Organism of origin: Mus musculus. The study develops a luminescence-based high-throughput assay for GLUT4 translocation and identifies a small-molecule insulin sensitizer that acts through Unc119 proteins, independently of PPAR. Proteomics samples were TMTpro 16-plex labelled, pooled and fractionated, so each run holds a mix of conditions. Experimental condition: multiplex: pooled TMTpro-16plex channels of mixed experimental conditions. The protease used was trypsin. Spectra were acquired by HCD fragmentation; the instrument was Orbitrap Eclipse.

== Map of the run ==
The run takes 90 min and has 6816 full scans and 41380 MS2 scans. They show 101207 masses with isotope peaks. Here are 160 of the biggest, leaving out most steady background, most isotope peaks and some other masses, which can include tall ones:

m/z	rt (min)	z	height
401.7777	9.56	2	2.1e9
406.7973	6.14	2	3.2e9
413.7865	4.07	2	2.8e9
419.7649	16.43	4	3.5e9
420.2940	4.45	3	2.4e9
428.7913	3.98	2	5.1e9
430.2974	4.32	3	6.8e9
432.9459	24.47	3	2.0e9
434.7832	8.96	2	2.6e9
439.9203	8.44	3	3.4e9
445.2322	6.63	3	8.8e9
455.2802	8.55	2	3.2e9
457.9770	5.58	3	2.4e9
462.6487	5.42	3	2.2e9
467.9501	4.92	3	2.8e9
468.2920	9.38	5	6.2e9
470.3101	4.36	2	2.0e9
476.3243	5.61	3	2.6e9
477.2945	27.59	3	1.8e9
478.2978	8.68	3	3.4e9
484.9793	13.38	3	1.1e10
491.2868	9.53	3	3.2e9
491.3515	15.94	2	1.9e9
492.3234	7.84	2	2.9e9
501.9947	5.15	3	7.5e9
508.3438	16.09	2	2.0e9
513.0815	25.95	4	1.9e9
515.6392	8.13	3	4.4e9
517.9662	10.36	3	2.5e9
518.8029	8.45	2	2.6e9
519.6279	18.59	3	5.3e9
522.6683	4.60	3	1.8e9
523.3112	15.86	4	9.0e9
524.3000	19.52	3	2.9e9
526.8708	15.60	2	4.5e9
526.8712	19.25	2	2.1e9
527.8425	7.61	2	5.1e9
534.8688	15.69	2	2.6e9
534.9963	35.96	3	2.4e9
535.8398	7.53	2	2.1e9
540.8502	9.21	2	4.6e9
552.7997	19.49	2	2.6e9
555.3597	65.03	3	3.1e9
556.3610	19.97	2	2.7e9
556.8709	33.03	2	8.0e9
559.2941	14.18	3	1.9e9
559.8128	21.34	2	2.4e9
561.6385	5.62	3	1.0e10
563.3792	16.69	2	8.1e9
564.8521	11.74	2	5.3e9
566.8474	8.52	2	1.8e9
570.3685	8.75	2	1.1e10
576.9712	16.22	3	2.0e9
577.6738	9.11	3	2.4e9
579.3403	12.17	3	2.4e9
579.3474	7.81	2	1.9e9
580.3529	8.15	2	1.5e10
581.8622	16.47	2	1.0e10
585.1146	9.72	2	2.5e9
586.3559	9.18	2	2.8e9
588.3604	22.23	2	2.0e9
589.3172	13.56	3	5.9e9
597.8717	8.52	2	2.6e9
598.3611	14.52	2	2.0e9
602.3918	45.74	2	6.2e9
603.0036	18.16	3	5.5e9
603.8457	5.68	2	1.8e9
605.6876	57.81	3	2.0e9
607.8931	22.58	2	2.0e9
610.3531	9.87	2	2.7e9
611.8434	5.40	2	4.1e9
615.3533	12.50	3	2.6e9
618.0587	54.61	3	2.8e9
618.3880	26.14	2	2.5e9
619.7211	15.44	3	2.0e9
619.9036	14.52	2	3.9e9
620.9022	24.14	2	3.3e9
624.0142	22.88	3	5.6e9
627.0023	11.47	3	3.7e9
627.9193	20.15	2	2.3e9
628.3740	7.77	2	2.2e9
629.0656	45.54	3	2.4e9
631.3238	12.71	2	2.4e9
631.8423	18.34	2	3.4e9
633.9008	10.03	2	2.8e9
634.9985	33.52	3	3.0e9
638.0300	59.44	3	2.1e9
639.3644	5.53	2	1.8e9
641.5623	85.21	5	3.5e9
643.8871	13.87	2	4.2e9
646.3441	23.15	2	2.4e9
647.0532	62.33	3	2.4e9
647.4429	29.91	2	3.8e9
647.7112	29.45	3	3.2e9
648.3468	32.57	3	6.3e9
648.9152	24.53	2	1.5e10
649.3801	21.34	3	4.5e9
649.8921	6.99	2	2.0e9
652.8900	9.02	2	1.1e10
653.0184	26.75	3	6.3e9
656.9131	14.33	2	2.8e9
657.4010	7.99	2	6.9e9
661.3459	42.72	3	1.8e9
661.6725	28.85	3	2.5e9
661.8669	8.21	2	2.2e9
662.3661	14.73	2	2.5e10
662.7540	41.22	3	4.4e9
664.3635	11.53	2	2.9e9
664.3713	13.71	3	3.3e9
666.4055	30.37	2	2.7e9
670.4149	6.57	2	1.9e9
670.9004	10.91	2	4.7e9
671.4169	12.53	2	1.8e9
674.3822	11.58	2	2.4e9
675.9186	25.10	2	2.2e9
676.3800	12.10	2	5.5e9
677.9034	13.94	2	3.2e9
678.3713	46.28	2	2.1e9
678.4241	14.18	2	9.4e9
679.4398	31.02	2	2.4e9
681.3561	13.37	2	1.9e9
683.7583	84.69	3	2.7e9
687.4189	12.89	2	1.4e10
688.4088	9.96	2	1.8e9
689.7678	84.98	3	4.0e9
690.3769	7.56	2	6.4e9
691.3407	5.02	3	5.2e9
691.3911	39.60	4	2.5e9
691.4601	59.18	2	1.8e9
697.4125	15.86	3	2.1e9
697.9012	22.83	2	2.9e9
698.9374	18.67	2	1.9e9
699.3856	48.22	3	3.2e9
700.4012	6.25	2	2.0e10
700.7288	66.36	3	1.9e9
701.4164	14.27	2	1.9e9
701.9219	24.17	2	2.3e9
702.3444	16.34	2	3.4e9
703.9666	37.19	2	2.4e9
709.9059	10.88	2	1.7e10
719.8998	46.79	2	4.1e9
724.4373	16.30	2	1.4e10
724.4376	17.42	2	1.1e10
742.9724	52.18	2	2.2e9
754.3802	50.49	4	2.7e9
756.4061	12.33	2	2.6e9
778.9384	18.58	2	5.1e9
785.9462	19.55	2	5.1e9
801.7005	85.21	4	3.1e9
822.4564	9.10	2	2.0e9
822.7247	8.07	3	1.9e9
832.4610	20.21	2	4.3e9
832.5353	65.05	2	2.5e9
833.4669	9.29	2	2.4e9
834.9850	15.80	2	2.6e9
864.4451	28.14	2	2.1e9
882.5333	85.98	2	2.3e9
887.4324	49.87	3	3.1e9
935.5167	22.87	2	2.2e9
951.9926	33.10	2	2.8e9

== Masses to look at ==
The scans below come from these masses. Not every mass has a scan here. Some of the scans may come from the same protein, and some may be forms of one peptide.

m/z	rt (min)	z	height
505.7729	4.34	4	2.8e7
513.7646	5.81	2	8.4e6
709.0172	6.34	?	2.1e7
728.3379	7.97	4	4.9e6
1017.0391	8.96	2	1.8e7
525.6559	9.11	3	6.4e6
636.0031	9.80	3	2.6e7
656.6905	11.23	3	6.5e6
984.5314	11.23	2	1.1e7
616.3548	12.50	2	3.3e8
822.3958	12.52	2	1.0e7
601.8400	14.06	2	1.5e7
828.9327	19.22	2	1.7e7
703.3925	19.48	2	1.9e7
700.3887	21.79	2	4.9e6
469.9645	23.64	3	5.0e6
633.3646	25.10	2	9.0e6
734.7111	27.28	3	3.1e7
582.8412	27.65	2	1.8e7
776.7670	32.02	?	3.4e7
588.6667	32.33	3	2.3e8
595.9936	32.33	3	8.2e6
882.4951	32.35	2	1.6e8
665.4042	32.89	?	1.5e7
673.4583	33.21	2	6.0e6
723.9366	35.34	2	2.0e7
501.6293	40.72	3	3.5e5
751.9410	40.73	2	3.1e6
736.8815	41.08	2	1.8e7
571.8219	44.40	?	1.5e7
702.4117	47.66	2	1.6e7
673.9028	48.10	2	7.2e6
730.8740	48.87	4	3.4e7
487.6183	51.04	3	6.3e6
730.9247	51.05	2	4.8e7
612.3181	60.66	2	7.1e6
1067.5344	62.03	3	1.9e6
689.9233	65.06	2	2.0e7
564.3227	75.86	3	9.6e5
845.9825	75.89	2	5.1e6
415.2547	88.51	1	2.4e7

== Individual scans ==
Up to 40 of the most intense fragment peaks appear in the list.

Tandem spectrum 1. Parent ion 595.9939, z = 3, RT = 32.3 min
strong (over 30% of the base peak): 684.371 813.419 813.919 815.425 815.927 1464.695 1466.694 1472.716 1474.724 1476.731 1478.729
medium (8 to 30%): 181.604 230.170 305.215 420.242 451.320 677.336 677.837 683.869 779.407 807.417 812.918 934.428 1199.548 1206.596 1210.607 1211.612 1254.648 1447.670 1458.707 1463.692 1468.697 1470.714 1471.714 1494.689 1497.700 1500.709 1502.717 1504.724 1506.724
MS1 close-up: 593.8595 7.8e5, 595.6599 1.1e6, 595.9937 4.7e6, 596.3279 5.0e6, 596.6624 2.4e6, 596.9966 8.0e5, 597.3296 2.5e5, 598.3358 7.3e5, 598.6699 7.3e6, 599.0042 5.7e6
Candidate sequences: no confident match

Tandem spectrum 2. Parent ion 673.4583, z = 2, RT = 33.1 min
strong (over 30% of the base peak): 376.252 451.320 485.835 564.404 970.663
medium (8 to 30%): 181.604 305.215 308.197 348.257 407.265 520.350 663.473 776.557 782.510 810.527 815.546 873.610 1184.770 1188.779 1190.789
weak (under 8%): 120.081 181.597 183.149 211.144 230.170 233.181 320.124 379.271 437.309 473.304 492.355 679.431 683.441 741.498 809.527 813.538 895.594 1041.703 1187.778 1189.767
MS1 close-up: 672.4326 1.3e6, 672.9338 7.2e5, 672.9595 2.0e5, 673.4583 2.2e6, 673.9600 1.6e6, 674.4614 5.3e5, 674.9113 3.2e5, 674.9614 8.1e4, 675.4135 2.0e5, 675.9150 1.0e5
Candidate sequences:
1. (tmtpro)-APPLVIK(tmtpro), probability 98%
Source protein: Ornithine aminotransferase, mitochondrial (Oat, P29758)
Peak labels: y1 = 451.320; y2 = 564.404; y3 = 663.473; y4 = 776.557; y5 = 873.610; y5 2+ = 437.309; y6 = 970.663; y6 2+ = 485.835; b1 = 376.252; b2 = 473.304; b4 = 683.441; b5 = 782.510; b6 = 895.594; a1 = 348.257; PL-CO internal = 183.149; PL internal = 211.144; PPL internal = 308.197; PPLV internal = 407.265; PPLVI internal = 520.350; whole tag = 305.215

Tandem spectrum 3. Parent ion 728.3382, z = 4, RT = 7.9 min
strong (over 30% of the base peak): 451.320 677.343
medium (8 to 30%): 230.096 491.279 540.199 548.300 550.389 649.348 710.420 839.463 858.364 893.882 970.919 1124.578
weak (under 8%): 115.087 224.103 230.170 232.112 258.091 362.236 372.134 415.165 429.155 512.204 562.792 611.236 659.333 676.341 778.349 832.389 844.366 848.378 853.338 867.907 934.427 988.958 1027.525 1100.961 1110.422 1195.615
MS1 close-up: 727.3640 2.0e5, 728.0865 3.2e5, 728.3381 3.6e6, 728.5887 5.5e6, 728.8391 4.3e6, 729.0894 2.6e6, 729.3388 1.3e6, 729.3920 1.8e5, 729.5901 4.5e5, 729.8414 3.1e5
Candidate sequences:
1. (tmtpro)-GEGEPC(cam)GGGAAGGGHC(cam)APGMEC(cam)VK(tmtpro), probability 99%
Source protein: Insulin-like growth factor-binding protein 7 (Igfbp7, Q3UFA6)
Peak labels: y1 = 451.320; y2 = 550.389; y3 = 710.420; y4 = 839.463; y6 = 1027.525; y7 = 1124.578; y7 2+ = 562.792; y8 = 1195.615; y13 2+ = 832.389; y14 2+ = 867.907; y18 2+ = 988.958; b1 = 362.236; b2 = 491.279; b3 = 548.300; b4 = 677.343; b6 = 934.427; b15 2+ = 778.349; b16 2+ = 858.364; b17 2+ = 893.882; b19 2+ = 970.919; b21 2+ = 1100.961; b4-H2O = 659.333; a4 = 649.348; PC(cam)-CO internal = 230.096; PC(cam) internal = 258.091; PC(cam)GG internal = 372.134; PGME internal = 415.165; PC(cam)GGG internal = 429.155

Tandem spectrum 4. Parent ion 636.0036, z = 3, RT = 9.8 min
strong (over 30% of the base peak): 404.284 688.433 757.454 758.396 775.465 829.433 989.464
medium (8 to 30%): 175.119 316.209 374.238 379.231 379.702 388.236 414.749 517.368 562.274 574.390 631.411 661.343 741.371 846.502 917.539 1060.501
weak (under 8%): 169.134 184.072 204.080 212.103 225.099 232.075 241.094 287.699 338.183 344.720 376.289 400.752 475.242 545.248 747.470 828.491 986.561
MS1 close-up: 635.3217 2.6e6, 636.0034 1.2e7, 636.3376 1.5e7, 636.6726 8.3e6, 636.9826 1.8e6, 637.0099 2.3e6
Candidate sequences:
1. (tmtpro)-VLGGGSAAC(cam)APVSHYR, probability 99%
Source protein: Phosphorylated adapter RNA export protein (Phax, Q9JJT9)
Peak labels: y1 = 175.119; y2 = 338.183; y3 = 475.242; y4 = 562.274; y5 = 661.343; y6 = 758.396; y6 2+ = 379.702; y7 = 829.433; y8 = 989.464; y9 = 1060.501; b1 = 404.284; b2 = 517.368; b3 = 574.390; b4 = 631.411; b5 = 688.433; b6 = 775.465; b7 = 846.502; b8 = 917.539; y4-NH3 = 545.248; y6-NH3 = 741.371; b6-H2O = 757.454; b7-H2O = 828.491; a1 = 376.289; a6 = 747.470; AC(cam)-CO internal = 204.080; SH internal = 225.099; AC(cam) internal = 232.075

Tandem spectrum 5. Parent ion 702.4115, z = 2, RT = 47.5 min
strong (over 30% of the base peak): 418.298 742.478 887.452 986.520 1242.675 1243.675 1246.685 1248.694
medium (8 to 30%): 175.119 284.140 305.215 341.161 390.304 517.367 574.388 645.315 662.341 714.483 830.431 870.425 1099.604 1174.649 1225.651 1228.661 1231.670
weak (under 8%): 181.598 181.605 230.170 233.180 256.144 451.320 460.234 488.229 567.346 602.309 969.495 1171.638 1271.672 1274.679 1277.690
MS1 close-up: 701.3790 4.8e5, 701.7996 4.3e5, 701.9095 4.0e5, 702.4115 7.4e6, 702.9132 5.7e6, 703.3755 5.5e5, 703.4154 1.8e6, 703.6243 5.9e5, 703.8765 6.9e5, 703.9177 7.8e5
Candidate sequences:
1. (tmtpro)-LVGPAPWGFR, probability 99%
Source protein: PDZ and LIM domain protein 5 (Pdlim5, Q8CI51)
Peak labels: y1 = 175.119; y5 = 662.341; y7 = 830.431; y8 = 887.452; y9 = 986.520; b1 = 418.298; b2 = 517.367; b3 = 574.388; b5 = 742.478; y5-NH3 = 645.315; y8-NH3 = 870.425; y9-NH3 = 969.495; a1 = 390.304; a5 = 714.483; PWG internal = 341.161; PWGF internal = 488.229; whole tag = 305.215

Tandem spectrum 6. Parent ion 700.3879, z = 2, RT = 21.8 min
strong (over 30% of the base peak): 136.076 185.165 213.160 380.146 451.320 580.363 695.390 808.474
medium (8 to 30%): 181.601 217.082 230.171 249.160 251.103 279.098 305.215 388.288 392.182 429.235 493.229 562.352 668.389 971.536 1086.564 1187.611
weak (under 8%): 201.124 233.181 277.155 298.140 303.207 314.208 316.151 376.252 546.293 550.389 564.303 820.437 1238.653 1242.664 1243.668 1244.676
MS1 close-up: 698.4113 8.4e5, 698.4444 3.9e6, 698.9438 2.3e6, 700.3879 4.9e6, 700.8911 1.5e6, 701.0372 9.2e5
Candidate sequences:
1. LVTDYLDEK(tmtpro), probability 99%
Source protein: Tubulin-specific chaperone D (Tbcd, Q8BYA0)
Peak labels: y1 = 451.320; y2 = 580.363; y3 = 695.390; y4 = 808.474; y5 = 971.536; y6 = 1086.564; y7 = 1187.611; b2 = 213.160; b3 = 314.208; b4 = 429.235; y2-H2O = 562.352; a2 = 185.165; VT internal = 201.124; TD internal = 217.082; YL-CO internal = 249.160; DY-CO internal = 251.103; YL internal = 277.155; DY internal = 279.098; VTD-H2O internal = 298.140; VTD internal = 316.151; TDY internal = 380.146; DYL internal = 392.182; TDYL internal = 493.229; imm Y = 136.076; whole tag = 305.215

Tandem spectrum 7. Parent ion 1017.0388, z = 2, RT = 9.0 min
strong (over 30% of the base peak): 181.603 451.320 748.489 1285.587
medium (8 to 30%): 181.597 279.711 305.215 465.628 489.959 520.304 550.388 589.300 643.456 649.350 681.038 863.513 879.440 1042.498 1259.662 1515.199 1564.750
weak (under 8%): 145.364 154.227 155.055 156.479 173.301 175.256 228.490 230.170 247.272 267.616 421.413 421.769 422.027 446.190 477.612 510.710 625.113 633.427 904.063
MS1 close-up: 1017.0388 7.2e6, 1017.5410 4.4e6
Candidate sequences:
1. (tmtpro)-TNETEYQDPTVK(tmtpro), probability 99%
Source protein: Calcium uptake protein 2, mitochondrial (Micu2, Q8CD10)
Peak labels: y1 = 451.320; y2 = 550.388; y4 = 748.489; y5 = 863.513; b2 = 520.304; b3 = 649.350; b5 = 879.440; b6 = 1042.498; b8 = 1285.587; y3-H2O = 633.427; b11-H2O = 1564.750; whole tag = 305.215

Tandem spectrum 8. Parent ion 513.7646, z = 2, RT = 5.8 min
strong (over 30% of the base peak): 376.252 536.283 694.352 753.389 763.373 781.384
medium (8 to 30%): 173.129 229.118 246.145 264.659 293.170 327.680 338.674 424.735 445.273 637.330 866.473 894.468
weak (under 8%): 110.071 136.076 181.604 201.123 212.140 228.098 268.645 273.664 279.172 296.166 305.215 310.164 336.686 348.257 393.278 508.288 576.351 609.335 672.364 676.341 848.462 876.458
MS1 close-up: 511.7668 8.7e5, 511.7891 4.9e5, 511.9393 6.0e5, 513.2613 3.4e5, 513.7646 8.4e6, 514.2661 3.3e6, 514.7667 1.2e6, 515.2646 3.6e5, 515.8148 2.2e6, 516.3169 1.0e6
Candidate sequences:
1. (tmtpro)-AC(cam)TGSLN, probability 99%
Source protein: PDZ and LIM domain protein 5 (Pdlim5, Q8CI51)
Peak labels: y2 = 246.145; b1 = 376.252; b2 = 536.283; b3 = 637.330; b4 = 694.352; b5 = 781.384; b6 = 894.468; y2-NH3 = 229.118; b4-H2O = 676.341; b5-H2O = 763.373; b6-H2O = 876.458; a1 = 348.257; a2 = 508.288; a3 = 609.335; a5 = 753.389; a6 = 866.473; SL-CO internal = 173.129; SL internal = 201.123; whole tag = 305.215

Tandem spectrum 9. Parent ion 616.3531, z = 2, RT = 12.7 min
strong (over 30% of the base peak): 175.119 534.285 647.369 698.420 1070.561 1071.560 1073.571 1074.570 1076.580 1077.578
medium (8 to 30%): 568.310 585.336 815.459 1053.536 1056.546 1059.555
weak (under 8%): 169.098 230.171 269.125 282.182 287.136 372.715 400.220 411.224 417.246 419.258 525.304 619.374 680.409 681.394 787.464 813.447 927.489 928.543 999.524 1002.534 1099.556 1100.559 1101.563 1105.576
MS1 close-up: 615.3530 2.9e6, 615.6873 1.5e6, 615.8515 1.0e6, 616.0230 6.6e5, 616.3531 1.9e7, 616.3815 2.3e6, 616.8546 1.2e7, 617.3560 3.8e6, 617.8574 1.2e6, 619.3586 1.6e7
Candidate sequences:
1. (tmtpro)-NDLPALER, probability 99%
Source protein: Ornithine aminotransferase, mitochondrial (Oat, P29758)
Peak labels: y1 = 175.119; y3 = 417.246; y5 = 585.336; y6 = 698.420; y7 = 813.447; b1 = 419.258; b2 = 534.285; b3 = 647.369; b5 = 815.459; b6 = 928.543; y2-NH3 = 287.136; y3-NH3 = 400.220; y5-NH3 = 568.310; y6-H2O = 680.409; y6-NH3 = 681.394; a3 = 619.374; a5 = 787.464; PA internal = 169.098; LPA internal = 282.182; PALE internal = 411.224

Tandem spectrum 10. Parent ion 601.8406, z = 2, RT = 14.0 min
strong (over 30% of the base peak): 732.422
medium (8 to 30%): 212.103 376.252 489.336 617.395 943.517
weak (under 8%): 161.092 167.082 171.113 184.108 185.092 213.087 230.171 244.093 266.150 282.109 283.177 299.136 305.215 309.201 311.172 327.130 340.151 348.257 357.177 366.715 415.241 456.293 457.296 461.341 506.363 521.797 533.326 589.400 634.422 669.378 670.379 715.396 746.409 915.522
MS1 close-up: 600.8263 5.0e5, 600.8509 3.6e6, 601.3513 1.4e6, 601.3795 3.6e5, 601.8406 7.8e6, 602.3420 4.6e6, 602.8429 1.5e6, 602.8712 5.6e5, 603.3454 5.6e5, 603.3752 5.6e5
Candidate sequences:
1. (tmtpro)-ALQDPNVAA, probability 99%
Source protein: Ornithine aminotransferase, mitochondrial (Oat, P29758)
Peak labels: y2 = 161.092; b1 = 376.252; b2 = 489.336; b3 = 617.395; b4 = 732.422; b6 = 943.517; y4-NH3 = 357.177; b4-NH3 = 715.396; a1 = 348.257; a2 = 461.341; a3 = 589.400; a6 = 915.522; VA internal = 171.113; PN-CO internal = 184.108; DP-CO internal = 185.092; PN internal = 212.103; DP internal = 213.087; QD internal = 244.093; PNV internal = 311.172; DPN internal = 327.130; whole tag = 305.215

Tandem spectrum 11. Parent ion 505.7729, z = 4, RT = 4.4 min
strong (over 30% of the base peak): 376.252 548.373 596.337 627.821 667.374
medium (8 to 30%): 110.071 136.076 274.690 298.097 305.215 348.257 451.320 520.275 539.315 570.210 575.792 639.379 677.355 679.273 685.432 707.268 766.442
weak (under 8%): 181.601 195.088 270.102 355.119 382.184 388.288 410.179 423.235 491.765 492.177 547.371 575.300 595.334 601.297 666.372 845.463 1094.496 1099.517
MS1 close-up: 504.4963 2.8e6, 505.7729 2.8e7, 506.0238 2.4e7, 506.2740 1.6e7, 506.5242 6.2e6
Candidate sequences:
1. (tmtpro)-AYGAVSQGHC(cam)HPK(tmtpro), probability 99%
Source protein: Ornithine aminotransferase, mitochondrial (Oat, P29758)
Peak labels: y1 = 451.320; y2 = 548.373; y2 2+ = 274.690; y3 = 685.432; y4 = 845.463; y4 2+ = 423.235; y5 2+ = 491.765; y6 2+ = 520.275; y8 2+ = 627.821; y9 2+ = 677.355; b1 = 376.252; b2 = 539.315; b3 = 596.337; b4 = 667.374; b5 = 766.442; y7-NH3 2+ = 575.792; a1 = 348.257; a4 = 639.379; GH internal = 195.088; HC(cam)-CO internal = 270.102; HC(cam) internal = 298.097; GHC(cam) internal = 355.119; SQGH internal = 410.179; GHC(cam)H internal = 492.177; imm H = 110.071; imm Y = 136.076; whole tag = 305.215

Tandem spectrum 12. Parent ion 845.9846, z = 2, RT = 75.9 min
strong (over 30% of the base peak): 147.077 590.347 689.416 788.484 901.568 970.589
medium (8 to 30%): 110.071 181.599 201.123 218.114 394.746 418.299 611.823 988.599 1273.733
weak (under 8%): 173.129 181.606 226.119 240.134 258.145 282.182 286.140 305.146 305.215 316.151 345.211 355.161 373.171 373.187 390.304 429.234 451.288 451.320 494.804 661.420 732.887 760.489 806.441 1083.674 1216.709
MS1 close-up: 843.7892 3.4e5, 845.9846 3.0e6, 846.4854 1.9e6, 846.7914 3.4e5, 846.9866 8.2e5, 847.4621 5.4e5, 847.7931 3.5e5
Candidate sequences:
1. (tmtpro)-IGDVVLSIDGISAQ, probability 99%
Source protein: PDZ and LIM domain protein 5 (Pdlim5, Q8CI51)
Peak labels: y1 = 147.077; y2 = 218.114; y3 = 305.146; b1 = 418.299; b3 = 590.347; b4 = 689.416; b5 = 788.484; b6 = 901.568; b7 = 988.599; b9 = 1216.709; b10 = 1273.733; b7-H2O = 970.589; b8-H2O = 1083.674; a1 = 390.304; a4 = 661.420; a5 = 760.489; LS-CO internal = 173.129; LS internal = 201.123; GIS-H2O internal = 240.134; GIS internal = 258.145; IDG internal = 286.140; SID internal = 316.151; SIDG internal = 373.171; LSID internal = 429.234; whole tag = 305.215

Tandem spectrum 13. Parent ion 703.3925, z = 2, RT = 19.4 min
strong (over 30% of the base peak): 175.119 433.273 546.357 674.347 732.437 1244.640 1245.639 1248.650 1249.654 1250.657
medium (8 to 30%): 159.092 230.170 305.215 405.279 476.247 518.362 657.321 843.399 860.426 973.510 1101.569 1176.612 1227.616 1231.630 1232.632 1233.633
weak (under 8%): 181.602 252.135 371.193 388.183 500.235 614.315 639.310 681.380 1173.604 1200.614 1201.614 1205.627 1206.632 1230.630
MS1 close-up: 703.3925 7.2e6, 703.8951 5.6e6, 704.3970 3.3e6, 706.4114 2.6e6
Candidate sequences:
1. (tmtpro)-QLWPTATER, probability 99%
Source protein: Phospholipid-transporting ATPase IH (Atp11a, P98197)
Peak labels: y1 = 175.119; y4 = 476.247; y6 = 674.347; y7 = 860.426; y8 = 973.510; b1 = 433.273; b2 = 546.357; b3 = 732.437; y3-NH3 = 388.183; y6-NH3 = 657.321; y7-NH3 = 843.399; a1 = 405.279; a2 = 518.362; PTAT internal = 371.193; PTATE internal = 500.235; imm W = 159.092; whole tag = 305.215

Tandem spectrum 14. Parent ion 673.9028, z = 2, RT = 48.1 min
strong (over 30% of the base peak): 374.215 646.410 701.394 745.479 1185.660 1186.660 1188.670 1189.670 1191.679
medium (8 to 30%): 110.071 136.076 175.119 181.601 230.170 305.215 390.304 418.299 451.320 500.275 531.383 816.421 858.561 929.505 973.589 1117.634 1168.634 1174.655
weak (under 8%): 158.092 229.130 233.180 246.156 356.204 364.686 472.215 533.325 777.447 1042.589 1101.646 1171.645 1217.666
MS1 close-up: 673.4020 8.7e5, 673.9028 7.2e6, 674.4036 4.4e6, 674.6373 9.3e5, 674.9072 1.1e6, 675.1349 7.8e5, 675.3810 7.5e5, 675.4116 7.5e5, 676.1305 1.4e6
Candidate sequences:
1. (tmtpro)-LLDVIDQAR, probability 99%
Source protein: Focal adhesion kinase 1 (Ptk2, P34152)
Peak labels: y1 = 175.119; y2 = 246.156; y3 = 374.215; y6 = 701.394; y7 = 816.421; y8 = 929.505; b1 = 418.299; b2 = 531.383; b3 = 646.410; b4 = 745.479; b5 = 858.561; b6 = 973.589; b7 = 1101.646; y1-NH3 = 158.092; y2-NH3 = 229.130; y3-H2O = 356.204; y4-NH3 = 472.215; a1 = 390.304; whole tag = 305.215

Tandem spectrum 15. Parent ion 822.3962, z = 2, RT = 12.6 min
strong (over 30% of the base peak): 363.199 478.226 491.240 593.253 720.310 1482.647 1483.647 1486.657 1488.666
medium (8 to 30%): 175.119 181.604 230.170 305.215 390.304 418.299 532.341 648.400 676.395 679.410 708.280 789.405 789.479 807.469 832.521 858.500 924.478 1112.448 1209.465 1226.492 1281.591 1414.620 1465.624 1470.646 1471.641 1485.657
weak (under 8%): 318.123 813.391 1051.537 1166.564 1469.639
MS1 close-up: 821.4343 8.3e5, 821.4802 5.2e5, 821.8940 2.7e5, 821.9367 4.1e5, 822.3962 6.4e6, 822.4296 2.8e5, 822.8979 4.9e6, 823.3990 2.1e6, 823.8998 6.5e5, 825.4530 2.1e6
Candidate sequences:
1. (tmtpro)-LNFQEDDDTSR, probability 99%
Source protein: Phosphorylated adapter RNA export protein (Phax, Q9JJT9)
Peak labels: y1 = 175.119; y3 = 363.199; y4 = 478.226; y5 = 593.253; y6 = 708.280; y9 = 1112.448; y10 = 1226.492; b1 = 418.299; b2 = 532.341; b3 = 679.410; b4 = 807.469; b6 = 1051.537; b7 = 1166.564; b8 = 1281.591; y10-NH3 = 1209.465; a1 = 390.304; prec-H2O 2+ = 813.391; whole tag = 305.215

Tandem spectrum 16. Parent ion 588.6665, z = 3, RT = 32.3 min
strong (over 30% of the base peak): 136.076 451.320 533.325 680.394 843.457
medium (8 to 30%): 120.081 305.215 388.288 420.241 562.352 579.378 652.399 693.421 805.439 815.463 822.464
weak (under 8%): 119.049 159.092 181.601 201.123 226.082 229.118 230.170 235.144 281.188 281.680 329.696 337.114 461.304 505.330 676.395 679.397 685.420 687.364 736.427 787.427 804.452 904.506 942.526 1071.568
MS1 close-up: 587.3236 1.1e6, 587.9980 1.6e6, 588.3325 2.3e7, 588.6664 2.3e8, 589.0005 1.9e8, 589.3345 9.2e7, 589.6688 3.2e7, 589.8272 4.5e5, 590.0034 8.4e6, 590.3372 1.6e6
Candidate sequences:
1. (tmtpro)-DIFYVENQK(tmtpro), probability 99%
Source protein: Phosphorylated adapter RNA export protein (Phax, Q9JJT9)
Peak labels: y1 = 451.320; y2 = 579.378; y3 = 693.421; y4 = 822.464; b1 = 420.241; b2 = 533.325; b3 = 680.394; b4 = 843.457; b5 = 942.526; b6 = 1071.568; y2-NH3 = 562.352; y2-NH3 2+ = 281.680; y3-NH3 = 676.395; y4-H2O = 804.452; y4-NH3 = 805.439; y5-NH3 = 904.506; a2 = 505.330; a3 = 652.399; a4 = 815.463; VE-CO internal = 201.123; VE internal = 229.118; imm F = 120.081; imm Y = 136.076; whole tag = 305.215

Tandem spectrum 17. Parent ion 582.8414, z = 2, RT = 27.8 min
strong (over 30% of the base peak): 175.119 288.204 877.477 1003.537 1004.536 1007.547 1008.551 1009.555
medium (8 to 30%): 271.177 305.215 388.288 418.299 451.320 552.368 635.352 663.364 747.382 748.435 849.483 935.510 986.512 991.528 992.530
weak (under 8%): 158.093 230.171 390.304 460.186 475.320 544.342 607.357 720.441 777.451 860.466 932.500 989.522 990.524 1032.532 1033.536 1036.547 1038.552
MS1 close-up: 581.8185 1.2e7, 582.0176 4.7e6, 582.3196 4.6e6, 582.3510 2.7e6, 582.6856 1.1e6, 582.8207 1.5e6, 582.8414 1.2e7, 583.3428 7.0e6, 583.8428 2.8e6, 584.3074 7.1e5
Candidate sequences:
1. (tmtpro)-LGC(cam)LEIR, probability 98%
Source protein: Focal adhesion kinase 1 (Ptk2, P34152) (or a close relative)
Peak labels: y1 = 175.119; y2 = 288.204; y6 = 747.382; b1 = 418.299; b2 = 475.320; b3 = 635.352; b4 = 748.435; b5 = 877.477; y1-NH3 = 158.093; y2-NH3 = 271.177; a1 = 390.304; a3 = 607.357; a4 = 720.441; a5 = 849.483; GC(cam)LE internal = 460.186; whole tag = 305.215

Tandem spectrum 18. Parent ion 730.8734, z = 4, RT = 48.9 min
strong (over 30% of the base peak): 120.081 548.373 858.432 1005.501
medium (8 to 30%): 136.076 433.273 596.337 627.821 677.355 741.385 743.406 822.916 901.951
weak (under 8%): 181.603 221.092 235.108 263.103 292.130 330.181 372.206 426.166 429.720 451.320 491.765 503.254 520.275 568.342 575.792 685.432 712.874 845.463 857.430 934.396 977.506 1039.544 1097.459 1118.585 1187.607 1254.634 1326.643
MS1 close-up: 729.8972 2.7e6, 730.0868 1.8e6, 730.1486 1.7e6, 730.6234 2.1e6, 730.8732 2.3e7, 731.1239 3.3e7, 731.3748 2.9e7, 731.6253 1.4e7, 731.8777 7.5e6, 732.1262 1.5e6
Compared with scan 11, the neutral mass is about 900.40 Da heavier. The peaks in common include that scan's y1, y2, y3, y4, y5 2+, y6 2+, y8 2+ and y9 2+.
Candidate sequences:
1. (tmtpro)-QYFDFLSAYGAVSQGHC(cam)HPK(tmtpro), probability 99%
Source protein: Ornithine aminotransferase, mitochondrial (Oat, P29758)
Peak labels: y1 = 451.320; y2 = 548.373; y3 = 685.432; y4 = 845.463; y5 2+ = 491.765; y6 = 1039.544; y6 2+ = 520.275; y8 = 1254.634; y8 2+ = 627.821; y9 2+ = 677.355; y10 2+ = 712.874; y11 2+ = 741.385; y12 2+ = 822.916; y14 2+ = 901.951; b1 = 433.273; b2 = 596.337; b3 = 743.406; b4 = 858.432; b5 = 1005.501; b6 = 1118.585; y7-NH3 2+ = 575.792; b7-H2O = 1187.607; a2 = 568.342; a5 = 977.506; YG internal = 221.092; AY internal = 235.108; FD internal = 263.103; AYG internal = 292.130; YFD internal = 426.166; imm F = 120.081; imm Y = 136.076

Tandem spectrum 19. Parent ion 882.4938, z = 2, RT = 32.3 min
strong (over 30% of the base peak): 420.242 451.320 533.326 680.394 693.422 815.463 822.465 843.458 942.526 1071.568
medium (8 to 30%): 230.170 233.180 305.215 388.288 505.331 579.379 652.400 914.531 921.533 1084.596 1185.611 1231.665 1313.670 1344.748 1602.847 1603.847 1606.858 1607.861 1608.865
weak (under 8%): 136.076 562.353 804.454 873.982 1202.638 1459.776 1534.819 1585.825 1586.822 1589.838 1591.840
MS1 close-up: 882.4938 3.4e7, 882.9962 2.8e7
Same neutral mass as scan 16, in a different charge state and at about the same time. Recurring here: that scan's b3, b4, b5, b6, y1, y2, y3 and y4.
Candidate sequences:
1. (tmtpro)-DIFYVENQK(tmtpro), probability 99%
Source protein: Phosphorylated adapter RNA export protein (Phax, Q9JJT9)
Peak labels: y1 = 451.320; y2 = 579.379; y3 = 693.422; y4 = 822.465; y5 = 921.533; y6 = 1084.596; y7 = 1231.665; y8 = 1344.748; b1 = 420.242; b2 = 533.326; b3 = 680.394; b4 = 843.458; b5 = 942.526; b6 = 1071.568; b7 = 1185.611; b8 = 1313.670; y2-NH3 = 562.353; y4-H2O = 804.454; a2 = 505.331; a3 = 652.400; a4 = 815.463; a5 = 914.531; prec-NH3 2+ = 873.982; imm Y = 136.076; whole tag = 305.215

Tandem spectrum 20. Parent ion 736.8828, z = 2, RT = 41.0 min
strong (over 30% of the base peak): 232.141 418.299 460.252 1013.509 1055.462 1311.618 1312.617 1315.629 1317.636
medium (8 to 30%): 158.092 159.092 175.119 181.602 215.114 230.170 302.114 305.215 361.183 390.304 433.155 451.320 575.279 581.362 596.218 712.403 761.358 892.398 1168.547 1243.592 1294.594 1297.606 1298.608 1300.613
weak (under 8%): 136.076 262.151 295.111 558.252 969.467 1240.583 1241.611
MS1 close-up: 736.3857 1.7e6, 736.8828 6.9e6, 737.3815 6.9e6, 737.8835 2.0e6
Candidate sequences:
1. (tmtpro)-IYMWDVEGR, probability 99%
Source protein: Ornithine aminotransferase, mitochondrial (Oat, P29758)
Peak labels: y1 = 175.119; y2 = 232.141; y3 = 361.183; y4 = 460.252; y5 = 575.279; y6 = 761.358; y7 = 892.398; y8 = 1055.462; b1 = 418.299; b2 = 581.362; b3 = 712.403; b5 = 1013.509; b7 = 1241.611; y1-NH3 = 158.092; y2-NH3 = 215.114; y5-NH3 = 558.252; a1 = 390.304; YM internal = 295.111; WD internal = 302.114; MWD internal = 433.155; YMWD internal = 596.218; imm Y = 136.076; imm W = 159.092; whole tag = 305.215

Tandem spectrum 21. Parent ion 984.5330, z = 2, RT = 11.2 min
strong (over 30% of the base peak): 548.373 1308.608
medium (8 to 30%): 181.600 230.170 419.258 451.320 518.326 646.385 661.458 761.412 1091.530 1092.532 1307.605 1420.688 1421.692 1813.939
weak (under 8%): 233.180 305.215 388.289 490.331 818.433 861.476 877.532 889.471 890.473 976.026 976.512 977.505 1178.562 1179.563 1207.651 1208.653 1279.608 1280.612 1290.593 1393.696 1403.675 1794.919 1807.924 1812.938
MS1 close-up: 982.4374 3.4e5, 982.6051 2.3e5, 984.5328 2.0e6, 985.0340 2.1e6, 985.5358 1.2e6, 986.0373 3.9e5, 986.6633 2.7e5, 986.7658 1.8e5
Candidate sequences:
1. (tmtpro)-NVQDGASDSEIPK(tmtpro), probability 99%
Source protein: Katanin p60 ATPase-containing subunit A-like 1 (Katnal1, Q8K0T4)
Peak labels: y1 = 451.320; y2 = 548.373; y3 = 661.458; y5 = 877.532; y9 = 1207.651; b1 = 419.258; b2 = 518.326; b3 = 646.385; b4 = 761.412; b5 = 818.433; b6 = 889.471; b7 = 976.512; b8 = 1091.530; b9 = 1178.562; b10 = 1307.605; b11 = 1420.688; a2 = 490.331; a6 = 861.476; a10 = 1279.608; prec-NH3 2+ = 976.026; whole tag = 305.215; b6 13C = 890.473; b8 13C = 1092.532; b9 13C = 1179.563

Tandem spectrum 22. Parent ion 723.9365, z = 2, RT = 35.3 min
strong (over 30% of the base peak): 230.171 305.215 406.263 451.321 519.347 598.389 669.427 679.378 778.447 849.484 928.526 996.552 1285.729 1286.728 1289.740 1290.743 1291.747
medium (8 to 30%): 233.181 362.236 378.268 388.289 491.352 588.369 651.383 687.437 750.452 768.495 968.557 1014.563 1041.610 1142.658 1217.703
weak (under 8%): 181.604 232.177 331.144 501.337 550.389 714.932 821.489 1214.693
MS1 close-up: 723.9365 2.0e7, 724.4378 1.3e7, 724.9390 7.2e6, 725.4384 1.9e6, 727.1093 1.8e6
Candidate sequences:
1. (tmtpro)-TLC(cam)VAFK(tmtpro), probability 99%
Source protein: Phospholipid-transporting ATPase 11C (Atp11c, Q9QZW0)
Peak labels: y1 = 451.321; y2 = 598.389; y3 = 669.427; y4 = 768.495; y5 = 928.526; y6 = 1041.610; b1 = 406.263; b2 = 519.347; b3 = 679.378; b4 = 778.447; b5 = 849.484; b6 = 996.552; b2-H2O = 501.337; a1 = 378.268; a2 = 491.352; a3 = 651.383; a4 = 750.452; a5 = 821.489; a6 = 968.557; prec-H2O 2+ = 714.932; C(cam)VA internal = 331.144; whole tag = 305.215

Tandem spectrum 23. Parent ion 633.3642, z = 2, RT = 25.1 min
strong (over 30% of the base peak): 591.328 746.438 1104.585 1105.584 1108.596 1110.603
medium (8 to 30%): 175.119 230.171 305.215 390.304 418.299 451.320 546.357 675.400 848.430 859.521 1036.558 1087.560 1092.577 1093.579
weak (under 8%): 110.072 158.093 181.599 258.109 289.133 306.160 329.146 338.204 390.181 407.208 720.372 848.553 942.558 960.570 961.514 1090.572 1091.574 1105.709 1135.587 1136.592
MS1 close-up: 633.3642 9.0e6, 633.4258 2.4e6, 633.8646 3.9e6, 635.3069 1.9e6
Candidate sequences:
1. (tmtpro)-LQEALTMR, probability 99%
Source protein: Focal adhesion kinase 1 (Ptk2, P34152)
Peak labels: y1 = 175.119; y2 = 306.160; y3 = 407.208; y5 = 591.328; y6 = 720.372; y7 = 848.430; b1 = 418.299; b2 = 546.357; b3 = 675.400; b4 = 746.438; b5 = 859.521; b6 = 960.570; y1-NH3 = 158.093; y2-NH3 = 289.133; y3-NH3 = 390.181; b6-H2O = 942.558; a1 = 390.304; QEA internal = 329.146; whole tag = 305.215

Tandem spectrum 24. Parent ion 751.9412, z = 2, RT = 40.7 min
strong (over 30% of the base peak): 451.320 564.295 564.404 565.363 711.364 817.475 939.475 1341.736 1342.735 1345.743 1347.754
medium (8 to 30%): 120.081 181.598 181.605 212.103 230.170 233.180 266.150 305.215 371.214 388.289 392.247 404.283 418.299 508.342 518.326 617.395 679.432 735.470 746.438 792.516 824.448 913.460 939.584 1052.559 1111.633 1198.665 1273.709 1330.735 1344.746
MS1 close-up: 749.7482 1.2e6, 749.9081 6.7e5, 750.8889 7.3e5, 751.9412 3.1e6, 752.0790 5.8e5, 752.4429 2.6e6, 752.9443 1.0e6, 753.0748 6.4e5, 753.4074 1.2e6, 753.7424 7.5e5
Candidate sequences:
1. (tmtpro)-SGDFLDLK(tmtpro), probability 99%
Source protein: Jupiter microtubule associated homolog 1 (Jpt1, P97825)
Peak labels: y1 = 451.320; y2 = 564.404; y3 = 679.432; y4 = 792.516; y5 = 939.584; y7 = 1111.633; b1 = 392.247; b3 = 564.295; b4 = 711.364; b5 = 824.448; b6 = 939.475; b7 = 1052.559; imm F = 120.081; whole tag = 305.215

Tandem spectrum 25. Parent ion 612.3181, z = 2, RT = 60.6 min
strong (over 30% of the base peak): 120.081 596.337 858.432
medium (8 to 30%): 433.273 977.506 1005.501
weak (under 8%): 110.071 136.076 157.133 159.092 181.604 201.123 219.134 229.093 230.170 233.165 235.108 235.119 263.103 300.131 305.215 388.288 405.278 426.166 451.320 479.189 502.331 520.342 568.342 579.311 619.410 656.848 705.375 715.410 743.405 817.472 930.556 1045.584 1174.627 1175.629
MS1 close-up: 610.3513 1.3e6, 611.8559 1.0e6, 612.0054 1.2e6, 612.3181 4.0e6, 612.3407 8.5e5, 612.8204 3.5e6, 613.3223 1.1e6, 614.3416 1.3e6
Compared with scan 18, this peptide measures about 1696.84 Da lighter. Recurring here: scan 18's b1, b2, b3, b4 and b5.
Candidate sequences:
1. (tmtpro)-QYFDFLS, probability 95%
Source protein: Ornithine aminotransferase, mitochondrial (Oat, P29758)
Peak labels: y2 = 219.134; b1 = 433.273; b2 = 596.337; b3 = 743.405; b4 = 858.432; b5 = 1005.501; y2-H2O = 201.123; b2-NH3 = 579.311; a1 = 405.278; a2 = 568.342; a3 = 715.410; a5 = 977.506; FD-CO internal = 235.108; FD internal = 263.103; YFD internal = 426.166; imm F = 120.081; imm Y = 136.076; whole tag = 305.215

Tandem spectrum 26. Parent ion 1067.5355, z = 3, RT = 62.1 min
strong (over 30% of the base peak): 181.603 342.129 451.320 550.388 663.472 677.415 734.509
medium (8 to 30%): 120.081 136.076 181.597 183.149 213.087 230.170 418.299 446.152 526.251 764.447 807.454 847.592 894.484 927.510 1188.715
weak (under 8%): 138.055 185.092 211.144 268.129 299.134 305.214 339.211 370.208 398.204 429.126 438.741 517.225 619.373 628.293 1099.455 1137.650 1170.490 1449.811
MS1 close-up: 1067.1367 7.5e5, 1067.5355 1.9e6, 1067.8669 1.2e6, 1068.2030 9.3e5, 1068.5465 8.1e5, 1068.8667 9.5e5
Candidate sequences:
1. TNDDVDGPVEGAGFTYISSSPDEIALVK(tmtpro), probability 90%
Source protein: Phospholipid-transporting ATPase 11C (Atp11c, Q9QZW0)
Peak labels: y1 = 451.320; y2 = 550.388; y3 = 663.472; y4 = 734.509; y5 = 847.592; y8 = 1188.715; y11 = 1449.811; b4 = 446.152; b11 = 1099.455; b12 = 1170.490; b4-NH3 = 429.126; SP internal = 185.092; PD internal = 213.087; PDE internal = 342.129; PDEIA internal = 526.251; imm F = 120.081; imm Y = 136.076; whole tag = 305.214

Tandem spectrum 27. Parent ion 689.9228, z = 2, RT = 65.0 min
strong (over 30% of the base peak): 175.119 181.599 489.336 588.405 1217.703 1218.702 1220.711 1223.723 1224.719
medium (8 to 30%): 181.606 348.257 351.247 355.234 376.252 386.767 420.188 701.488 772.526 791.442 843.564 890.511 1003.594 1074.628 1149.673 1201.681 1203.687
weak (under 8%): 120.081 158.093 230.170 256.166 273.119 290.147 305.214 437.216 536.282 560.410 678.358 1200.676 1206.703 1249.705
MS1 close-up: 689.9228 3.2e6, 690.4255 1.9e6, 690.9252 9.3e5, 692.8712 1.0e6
Candidate sequences:
1. (tmtpro)-ALVIAAVFDR, probability 99%
Source protein: Tubulin-specific chaperone D (Tbcd, Q8BYA0)
Peak labels: y1 = 175.119; y2 = 290.147; y3 = 437.216; y4 = 536.282; y6 = 678.358; y7 = 791.442; y8 = 890.511; y9 = 1003.594; b1 = 376.252; b2 = 489.336; b3 = 588.405; b4 = 701.488; b5 = 772.526; b6 = 843.564; y1-NH3 = 158.093; y2-NH3 = 273.119; y3-NH3 = 420.188; a1 = 348.257; a3 = 560.410; IAA internal = 256.166; VIAA internal = 355.234; imm F = 120.081; whole tag = 305.214

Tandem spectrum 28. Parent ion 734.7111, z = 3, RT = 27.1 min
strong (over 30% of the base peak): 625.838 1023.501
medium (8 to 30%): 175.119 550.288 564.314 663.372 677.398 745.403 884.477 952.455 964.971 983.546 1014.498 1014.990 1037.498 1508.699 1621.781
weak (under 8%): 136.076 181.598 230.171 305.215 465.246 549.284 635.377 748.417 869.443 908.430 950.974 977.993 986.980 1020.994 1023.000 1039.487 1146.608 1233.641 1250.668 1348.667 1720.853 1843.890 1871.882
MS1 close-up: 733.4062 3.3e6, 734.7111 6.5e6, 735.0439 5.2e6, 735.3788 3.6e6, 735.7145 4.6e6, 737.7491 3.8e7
Candidate sequences:
1. (tmtpro)-C(cam)VIC(cam)DSYVRPC(cam)TLVR, probability 99%
Source protein: PHD finger-like domain-containing protein 5A (Phf5a, P83870)
Peak labels: y1 = 175.119; y6 = 745.403; y10 = 1250.668; y10 2+ = 625.838; y14 2+ = 869.443; b1 = 465.246; b2 = 564.314; b3 = 677.398; b5 = 952.455; b6 = 1039.487; b12 2+ = 908.430; b13 2+ = 964.971; b14 2+ = 1014.498; y7-NH3 = 884.477; y8-NH3 = 983.546; y9-NH3 = 1146.608; y10-NH3 = 1233.641; y11-NH3 = 1348.667; y12-NH3 = 1508.699; y13-NH3 = 1621.781; y14-NH3 = 1720.853; imm Y = 136.076; whole tag = 305.215

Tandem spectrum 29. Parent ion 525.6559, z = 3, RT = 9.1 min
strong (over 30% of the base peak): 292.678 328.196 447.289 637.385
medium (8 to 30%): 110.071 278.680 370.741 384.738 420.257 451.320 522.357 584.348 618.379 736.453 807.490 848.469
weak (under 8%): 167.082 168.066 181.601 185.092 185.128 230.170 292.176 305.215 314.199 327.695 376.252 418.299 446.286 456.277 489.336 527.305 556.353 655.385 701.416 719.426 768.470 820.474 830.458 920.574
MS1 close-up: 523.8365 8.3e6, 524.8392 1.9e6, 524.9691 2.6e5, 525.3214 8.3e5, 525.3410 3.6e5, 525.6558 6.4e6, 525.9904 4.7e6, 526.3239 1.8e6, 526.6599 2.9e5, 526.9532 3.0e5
Candidate sequences:
1. (tmtpro)-AAHALAVDAK(tmtpro), probability 99%
Source protein: Focal adhesion kinase 1 (Ptk2, P34152)
Peak labels: y1 = 451.320; y2 = 522.357; y3 = 637.385; y4 = 736.453; y5 = 807.490; y6 = 920.574; b1 = 376.252; b2 = 447.289; b3 = 584.348; b3 2+ = 292.678; b4 = 655.385; b4 2+ = 328.196; b5 = 768.470; b5 2+ = 384.738; b6 2+ = 420.257; b8 2+ = 527.305; y4-NH3 = 719.426; a3 = 556.353; AL internal = 185.128; imm H = 110.071; whole tag = 305.215

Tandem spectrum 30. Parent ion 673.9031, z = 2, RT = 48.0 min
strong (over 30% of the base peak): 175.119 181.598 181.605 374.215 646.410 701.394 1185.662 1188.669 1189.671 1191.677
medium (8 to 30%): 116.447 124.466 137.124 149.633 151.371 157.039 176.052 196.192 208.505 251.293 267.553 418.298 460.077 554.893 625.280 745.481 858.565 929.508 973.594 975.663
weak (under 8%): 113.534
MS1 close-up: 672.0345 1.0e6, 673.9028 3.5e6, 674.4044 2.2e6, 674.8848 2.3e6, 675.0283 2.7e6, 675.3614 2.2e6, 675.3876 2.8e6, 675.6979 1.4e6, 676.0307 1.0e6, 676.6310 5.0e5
The same precursor as scan 14 and at about the same time. The peaks in common include that scan's b3, b4, b5, b6, y1, y3, y6 and y8.
Candidate sequences:
1. (tmtpro)-LLDVIDQAR, probability 99%
Source protein: Focal adhesion kinase 1 (Ptk2, P34152)
Peak labels: y1 = 175.119; y3 = 374.215; y6 = 701.394; y8 = 929.508; b1 = 418.298; b3 = 646.410; b4 = 745.481; b5 = 858.565; b6 = 973.594

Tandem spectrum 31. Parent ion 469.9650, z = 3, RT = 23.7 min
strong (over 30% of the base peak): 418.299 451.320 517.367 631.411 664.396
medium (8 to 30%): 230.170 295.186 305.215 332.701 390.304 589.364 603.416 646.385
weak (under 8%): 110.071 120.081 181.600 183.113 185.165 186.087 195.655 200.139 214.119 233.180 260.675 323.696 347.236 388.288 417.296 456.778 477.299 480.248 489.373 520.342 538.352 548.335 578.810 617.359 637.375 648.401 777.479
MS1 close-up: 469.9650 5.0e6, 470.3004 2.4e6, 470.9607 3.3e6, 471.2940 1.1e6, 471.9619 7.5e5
Candidate sequences:
1. (tmtpro)-IVNLGSS(-h2o)K(tmtpro), probability 50%
2. (tmtpro)-IVNLGS(-h2o)SK(tmtpro), probability 40%
The fragments leave the site open.
Source protein: PHD finger-like domain-containing protein 5A (Phf5a, P83870)
Peak labels under the best match: y1 = 451.320; y2 = 520.342; y2 2+ = 260.675; y4 = 664.396; y4 2+ = 332.701; y5 = 777.479; b1 = 418.299; b2 = 517.367; b3 = 631.411; y3-H2O = 589.364; y3-H2O 2+ = 295.186; y4-H2O = 646.385; y4-H2O 2+ = 323.696; a1 = 390.304; a2 = 489.373; a3 = 603.416; VN internal = 214.119; whole tag = 305.215

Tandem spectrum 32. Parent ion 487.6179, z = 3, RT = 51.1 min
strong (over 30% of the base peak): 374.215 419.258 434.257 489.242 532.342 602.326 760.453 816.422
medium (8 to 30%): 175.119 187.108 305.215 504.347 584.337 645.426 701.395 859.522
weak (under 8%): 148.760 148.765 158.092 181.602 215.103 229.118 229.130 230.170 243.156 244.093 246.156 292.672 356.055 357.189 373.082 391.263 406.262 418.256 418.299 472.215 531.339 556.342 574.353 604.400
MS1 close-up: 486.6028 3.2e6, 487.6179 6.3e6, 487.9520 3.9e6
Against scan 30, this peptide measures about 114.04 Da heavier. The peaks in common include that scan's y1, y3 and y6. Moved by the same mass: scan 30's b1 to 532.342 (b2 here), b3 to 760.453 (b4 here), b4 to 859.522 (b5 here).
Candidate sequences:
1. (tmtpro)-NLLDVIDQAR, probability 99%
Source protein: Focal adhesion kinase 1 (Ptk2, P34152)
Peak labels: y1 = 175.119; y2 = 246.156; y3 = 374.215; y4 = 489.242; y5 = 602.326; y6 = 701.395; y7 = 816.422; b1 = 419.258; b2 = 532.342; b3 = 645.426; b4 = 760.453; b5 = 859.522; y1-NH3 = 158.092; y2-NH3 = 229.130; y3-NH3 = 357.189; y4-NH3 = 472.215; a1 = 391.263; a2 = 504.347; DV-CO internal = 187.108; DV internal = 215.103; LD internal = 229.118; DQ internal = 244.093; whole tag = 305.215

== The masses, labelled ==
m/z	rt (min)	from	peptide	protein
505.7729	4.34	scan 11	(tmtpro)-AYGAVSQGHC(cam)HPK(tmtpro)	Oat
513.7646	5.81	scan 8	(tmtpro)-AC(cam)TGSLN	Pdlim5
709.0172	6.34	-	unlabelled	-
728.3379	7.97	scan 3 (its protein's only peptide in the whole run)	(tmtpro)-GEGEPC(cam)GGGAAGGGHC(cam)APGMEC(cam)VK(tmtpro)	Igfbp7 (rests on one peptide)
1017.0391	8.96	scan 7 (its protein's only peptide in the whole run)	(tmtpro)-TNETEYQDPTVK(tmtpro)	Micu2 (rests on one peptide)
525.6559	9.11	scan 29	(tmtpro)-AAHALAVDAK(tmtpro)	Ptk2
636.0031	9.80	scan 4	(tmtpro)-VLGGGSAAC(cam)APVSHYR	Phax
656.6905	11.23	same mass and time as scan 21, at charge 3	(tmtpro)-NVQDGASDSEIPK(tmtpro)	Katnal1
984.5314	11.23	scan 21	(tmtpro)-NVQDGASDSEIPK(tmtpro)	Katnal1
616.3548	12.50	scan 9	(tmtpro)-NDLPALER	Oat
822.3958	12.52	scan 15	(tmtpro)-LNFQEDDDTSR	Phax
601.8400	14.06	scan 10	(tmtpro)-ALQDPNVAA	Oat
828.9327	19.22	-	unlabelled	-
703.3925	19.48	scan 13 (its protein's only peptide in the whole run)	(tmtpro)-QLWPTATER	Atp11a (rests on one peptide)
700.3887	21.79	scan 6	LVTDYLDEK(tmtpro)	Tbcd
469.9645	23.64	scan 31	(tmtpro)-IVNLGSS(-h2o)K(tmtpro) (site uncertain)	Phf5a
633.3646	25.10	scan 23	(tmtpro)-LQEALTMR	Ptk2
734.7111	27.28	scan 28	(tmtpro)-C(cam)VIC(cam)DSYVRPC(cam)TLVR	Phf5a
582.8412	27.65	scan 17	(tmtpro)-LGC(cam)LEIR	Ptk2 (or a close relative)
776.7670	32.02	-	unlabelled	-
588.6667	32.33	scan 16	(tmtpro)-DIFYVENQK(tmtpro)	Phax
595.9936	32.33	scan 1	unlabelled	-
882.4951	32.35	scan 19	(tmtpro)-DIFYVENQK(tmtpro)	Phax
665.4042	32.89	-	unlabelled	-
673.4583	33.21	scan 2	(tmtpro)-APPLVIK(tmtpro)	Oat
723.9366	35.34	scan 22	(tmtpro)-TLC(cam)VAFK(tmtpro)	Atp11c
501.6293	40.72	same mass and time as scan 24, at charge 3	(tmtpro)-SGDFLDLK(tmtpro)	Jpt1
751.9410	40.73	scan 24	(tmtpro)-SGDFLDLK(tmtpro)	Jpt1
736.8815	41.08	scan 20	(tmtpro)-IYMWDVEGR	Oat
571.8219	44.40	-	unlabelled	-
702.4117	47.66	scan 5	(tmtpro)-LVGPAPWGFR	Pdlim5
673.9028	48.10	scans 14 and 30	(tmtpro)-LLDVIDQAR	Ptk2
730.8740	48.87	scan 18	(tmtpro)-QYFDFLSAYGAVSQGHC(cam)HPK(tmtpro)	Oat
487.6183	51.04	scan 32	(tmtpro)-NLLDVIDQAR	Ptk2
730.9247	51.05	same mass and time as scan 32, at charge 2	(tmtpro)-NLLDVIDQAR	Ptk2
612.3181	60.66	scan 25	(tmtpro)-QYFDFLS	Oat
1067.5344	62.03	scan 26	TNDDVDGPVEGAGFTYISSSPDEIALVK(tmtpro)	Atp11c
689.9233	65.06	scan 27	(tmtpro)-ALVIAAVFDR	Tbcd
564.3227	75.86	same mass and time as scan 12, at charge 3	(tmtpro)-IGDVVLSIDGISAQ	Pdlim5
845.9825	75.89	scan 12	(tmtpro)-IGDVVLSIDGISAQ	Pdlim5
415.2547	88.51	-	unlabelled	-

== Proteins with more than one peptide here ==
- Scans 2, 9, 10, 11, 18, 20 and 25: 7 peptides of Ornithine aminotransferase, mitochondrial (Oat, P29758). These scans cover residues 68-96, 210-226 and 415-421 of its 439 residues.
- Scans 4, 15, 16 and 19: 3 peptides of Phosphorylated adapter RNA export protein (Phax, Q9JJT9). These scans cover residues 34-49, 297-305 and 332-342 of its 385 residues.
- Scans 5, 8 and 12: 3 peptides of PDZ and LIM domain protein 5 (Pdlim5, Q8CI51). These scans cover residues 8-17, 46-59 and 72-78 of its 591 residues.
- Scans 6 and 27: 2 peptides of Tubulin-specific chaperone D (Tbcd, Q8BYA0). These scans cover residues 495-504 and 644-652 of its 1196 residues.
- Scans 14, 17, 23, 29, 30 and 32: 5 peptides of Focal adhesion kinase 1 (Ptk2, P34152). These scans cover residues 171-177, 469-476 and 1023-1042 of its 1052 residues. 1 of the peptides could also come from a close relative.
- Scans 22 and 26: 2 peptides of Phospholipid-transporting ATPase 11C (Atp11c, Q9QZW0). These scans cover residues 476-503 and 595-601 of its 1129 residues.
- Scans 28 and 31: 2 peptides of PHD finger-like domain-containing protein 5A (Phf5a, P83870). These scans cover residues 30-44 and 88-95 of its 110 residues.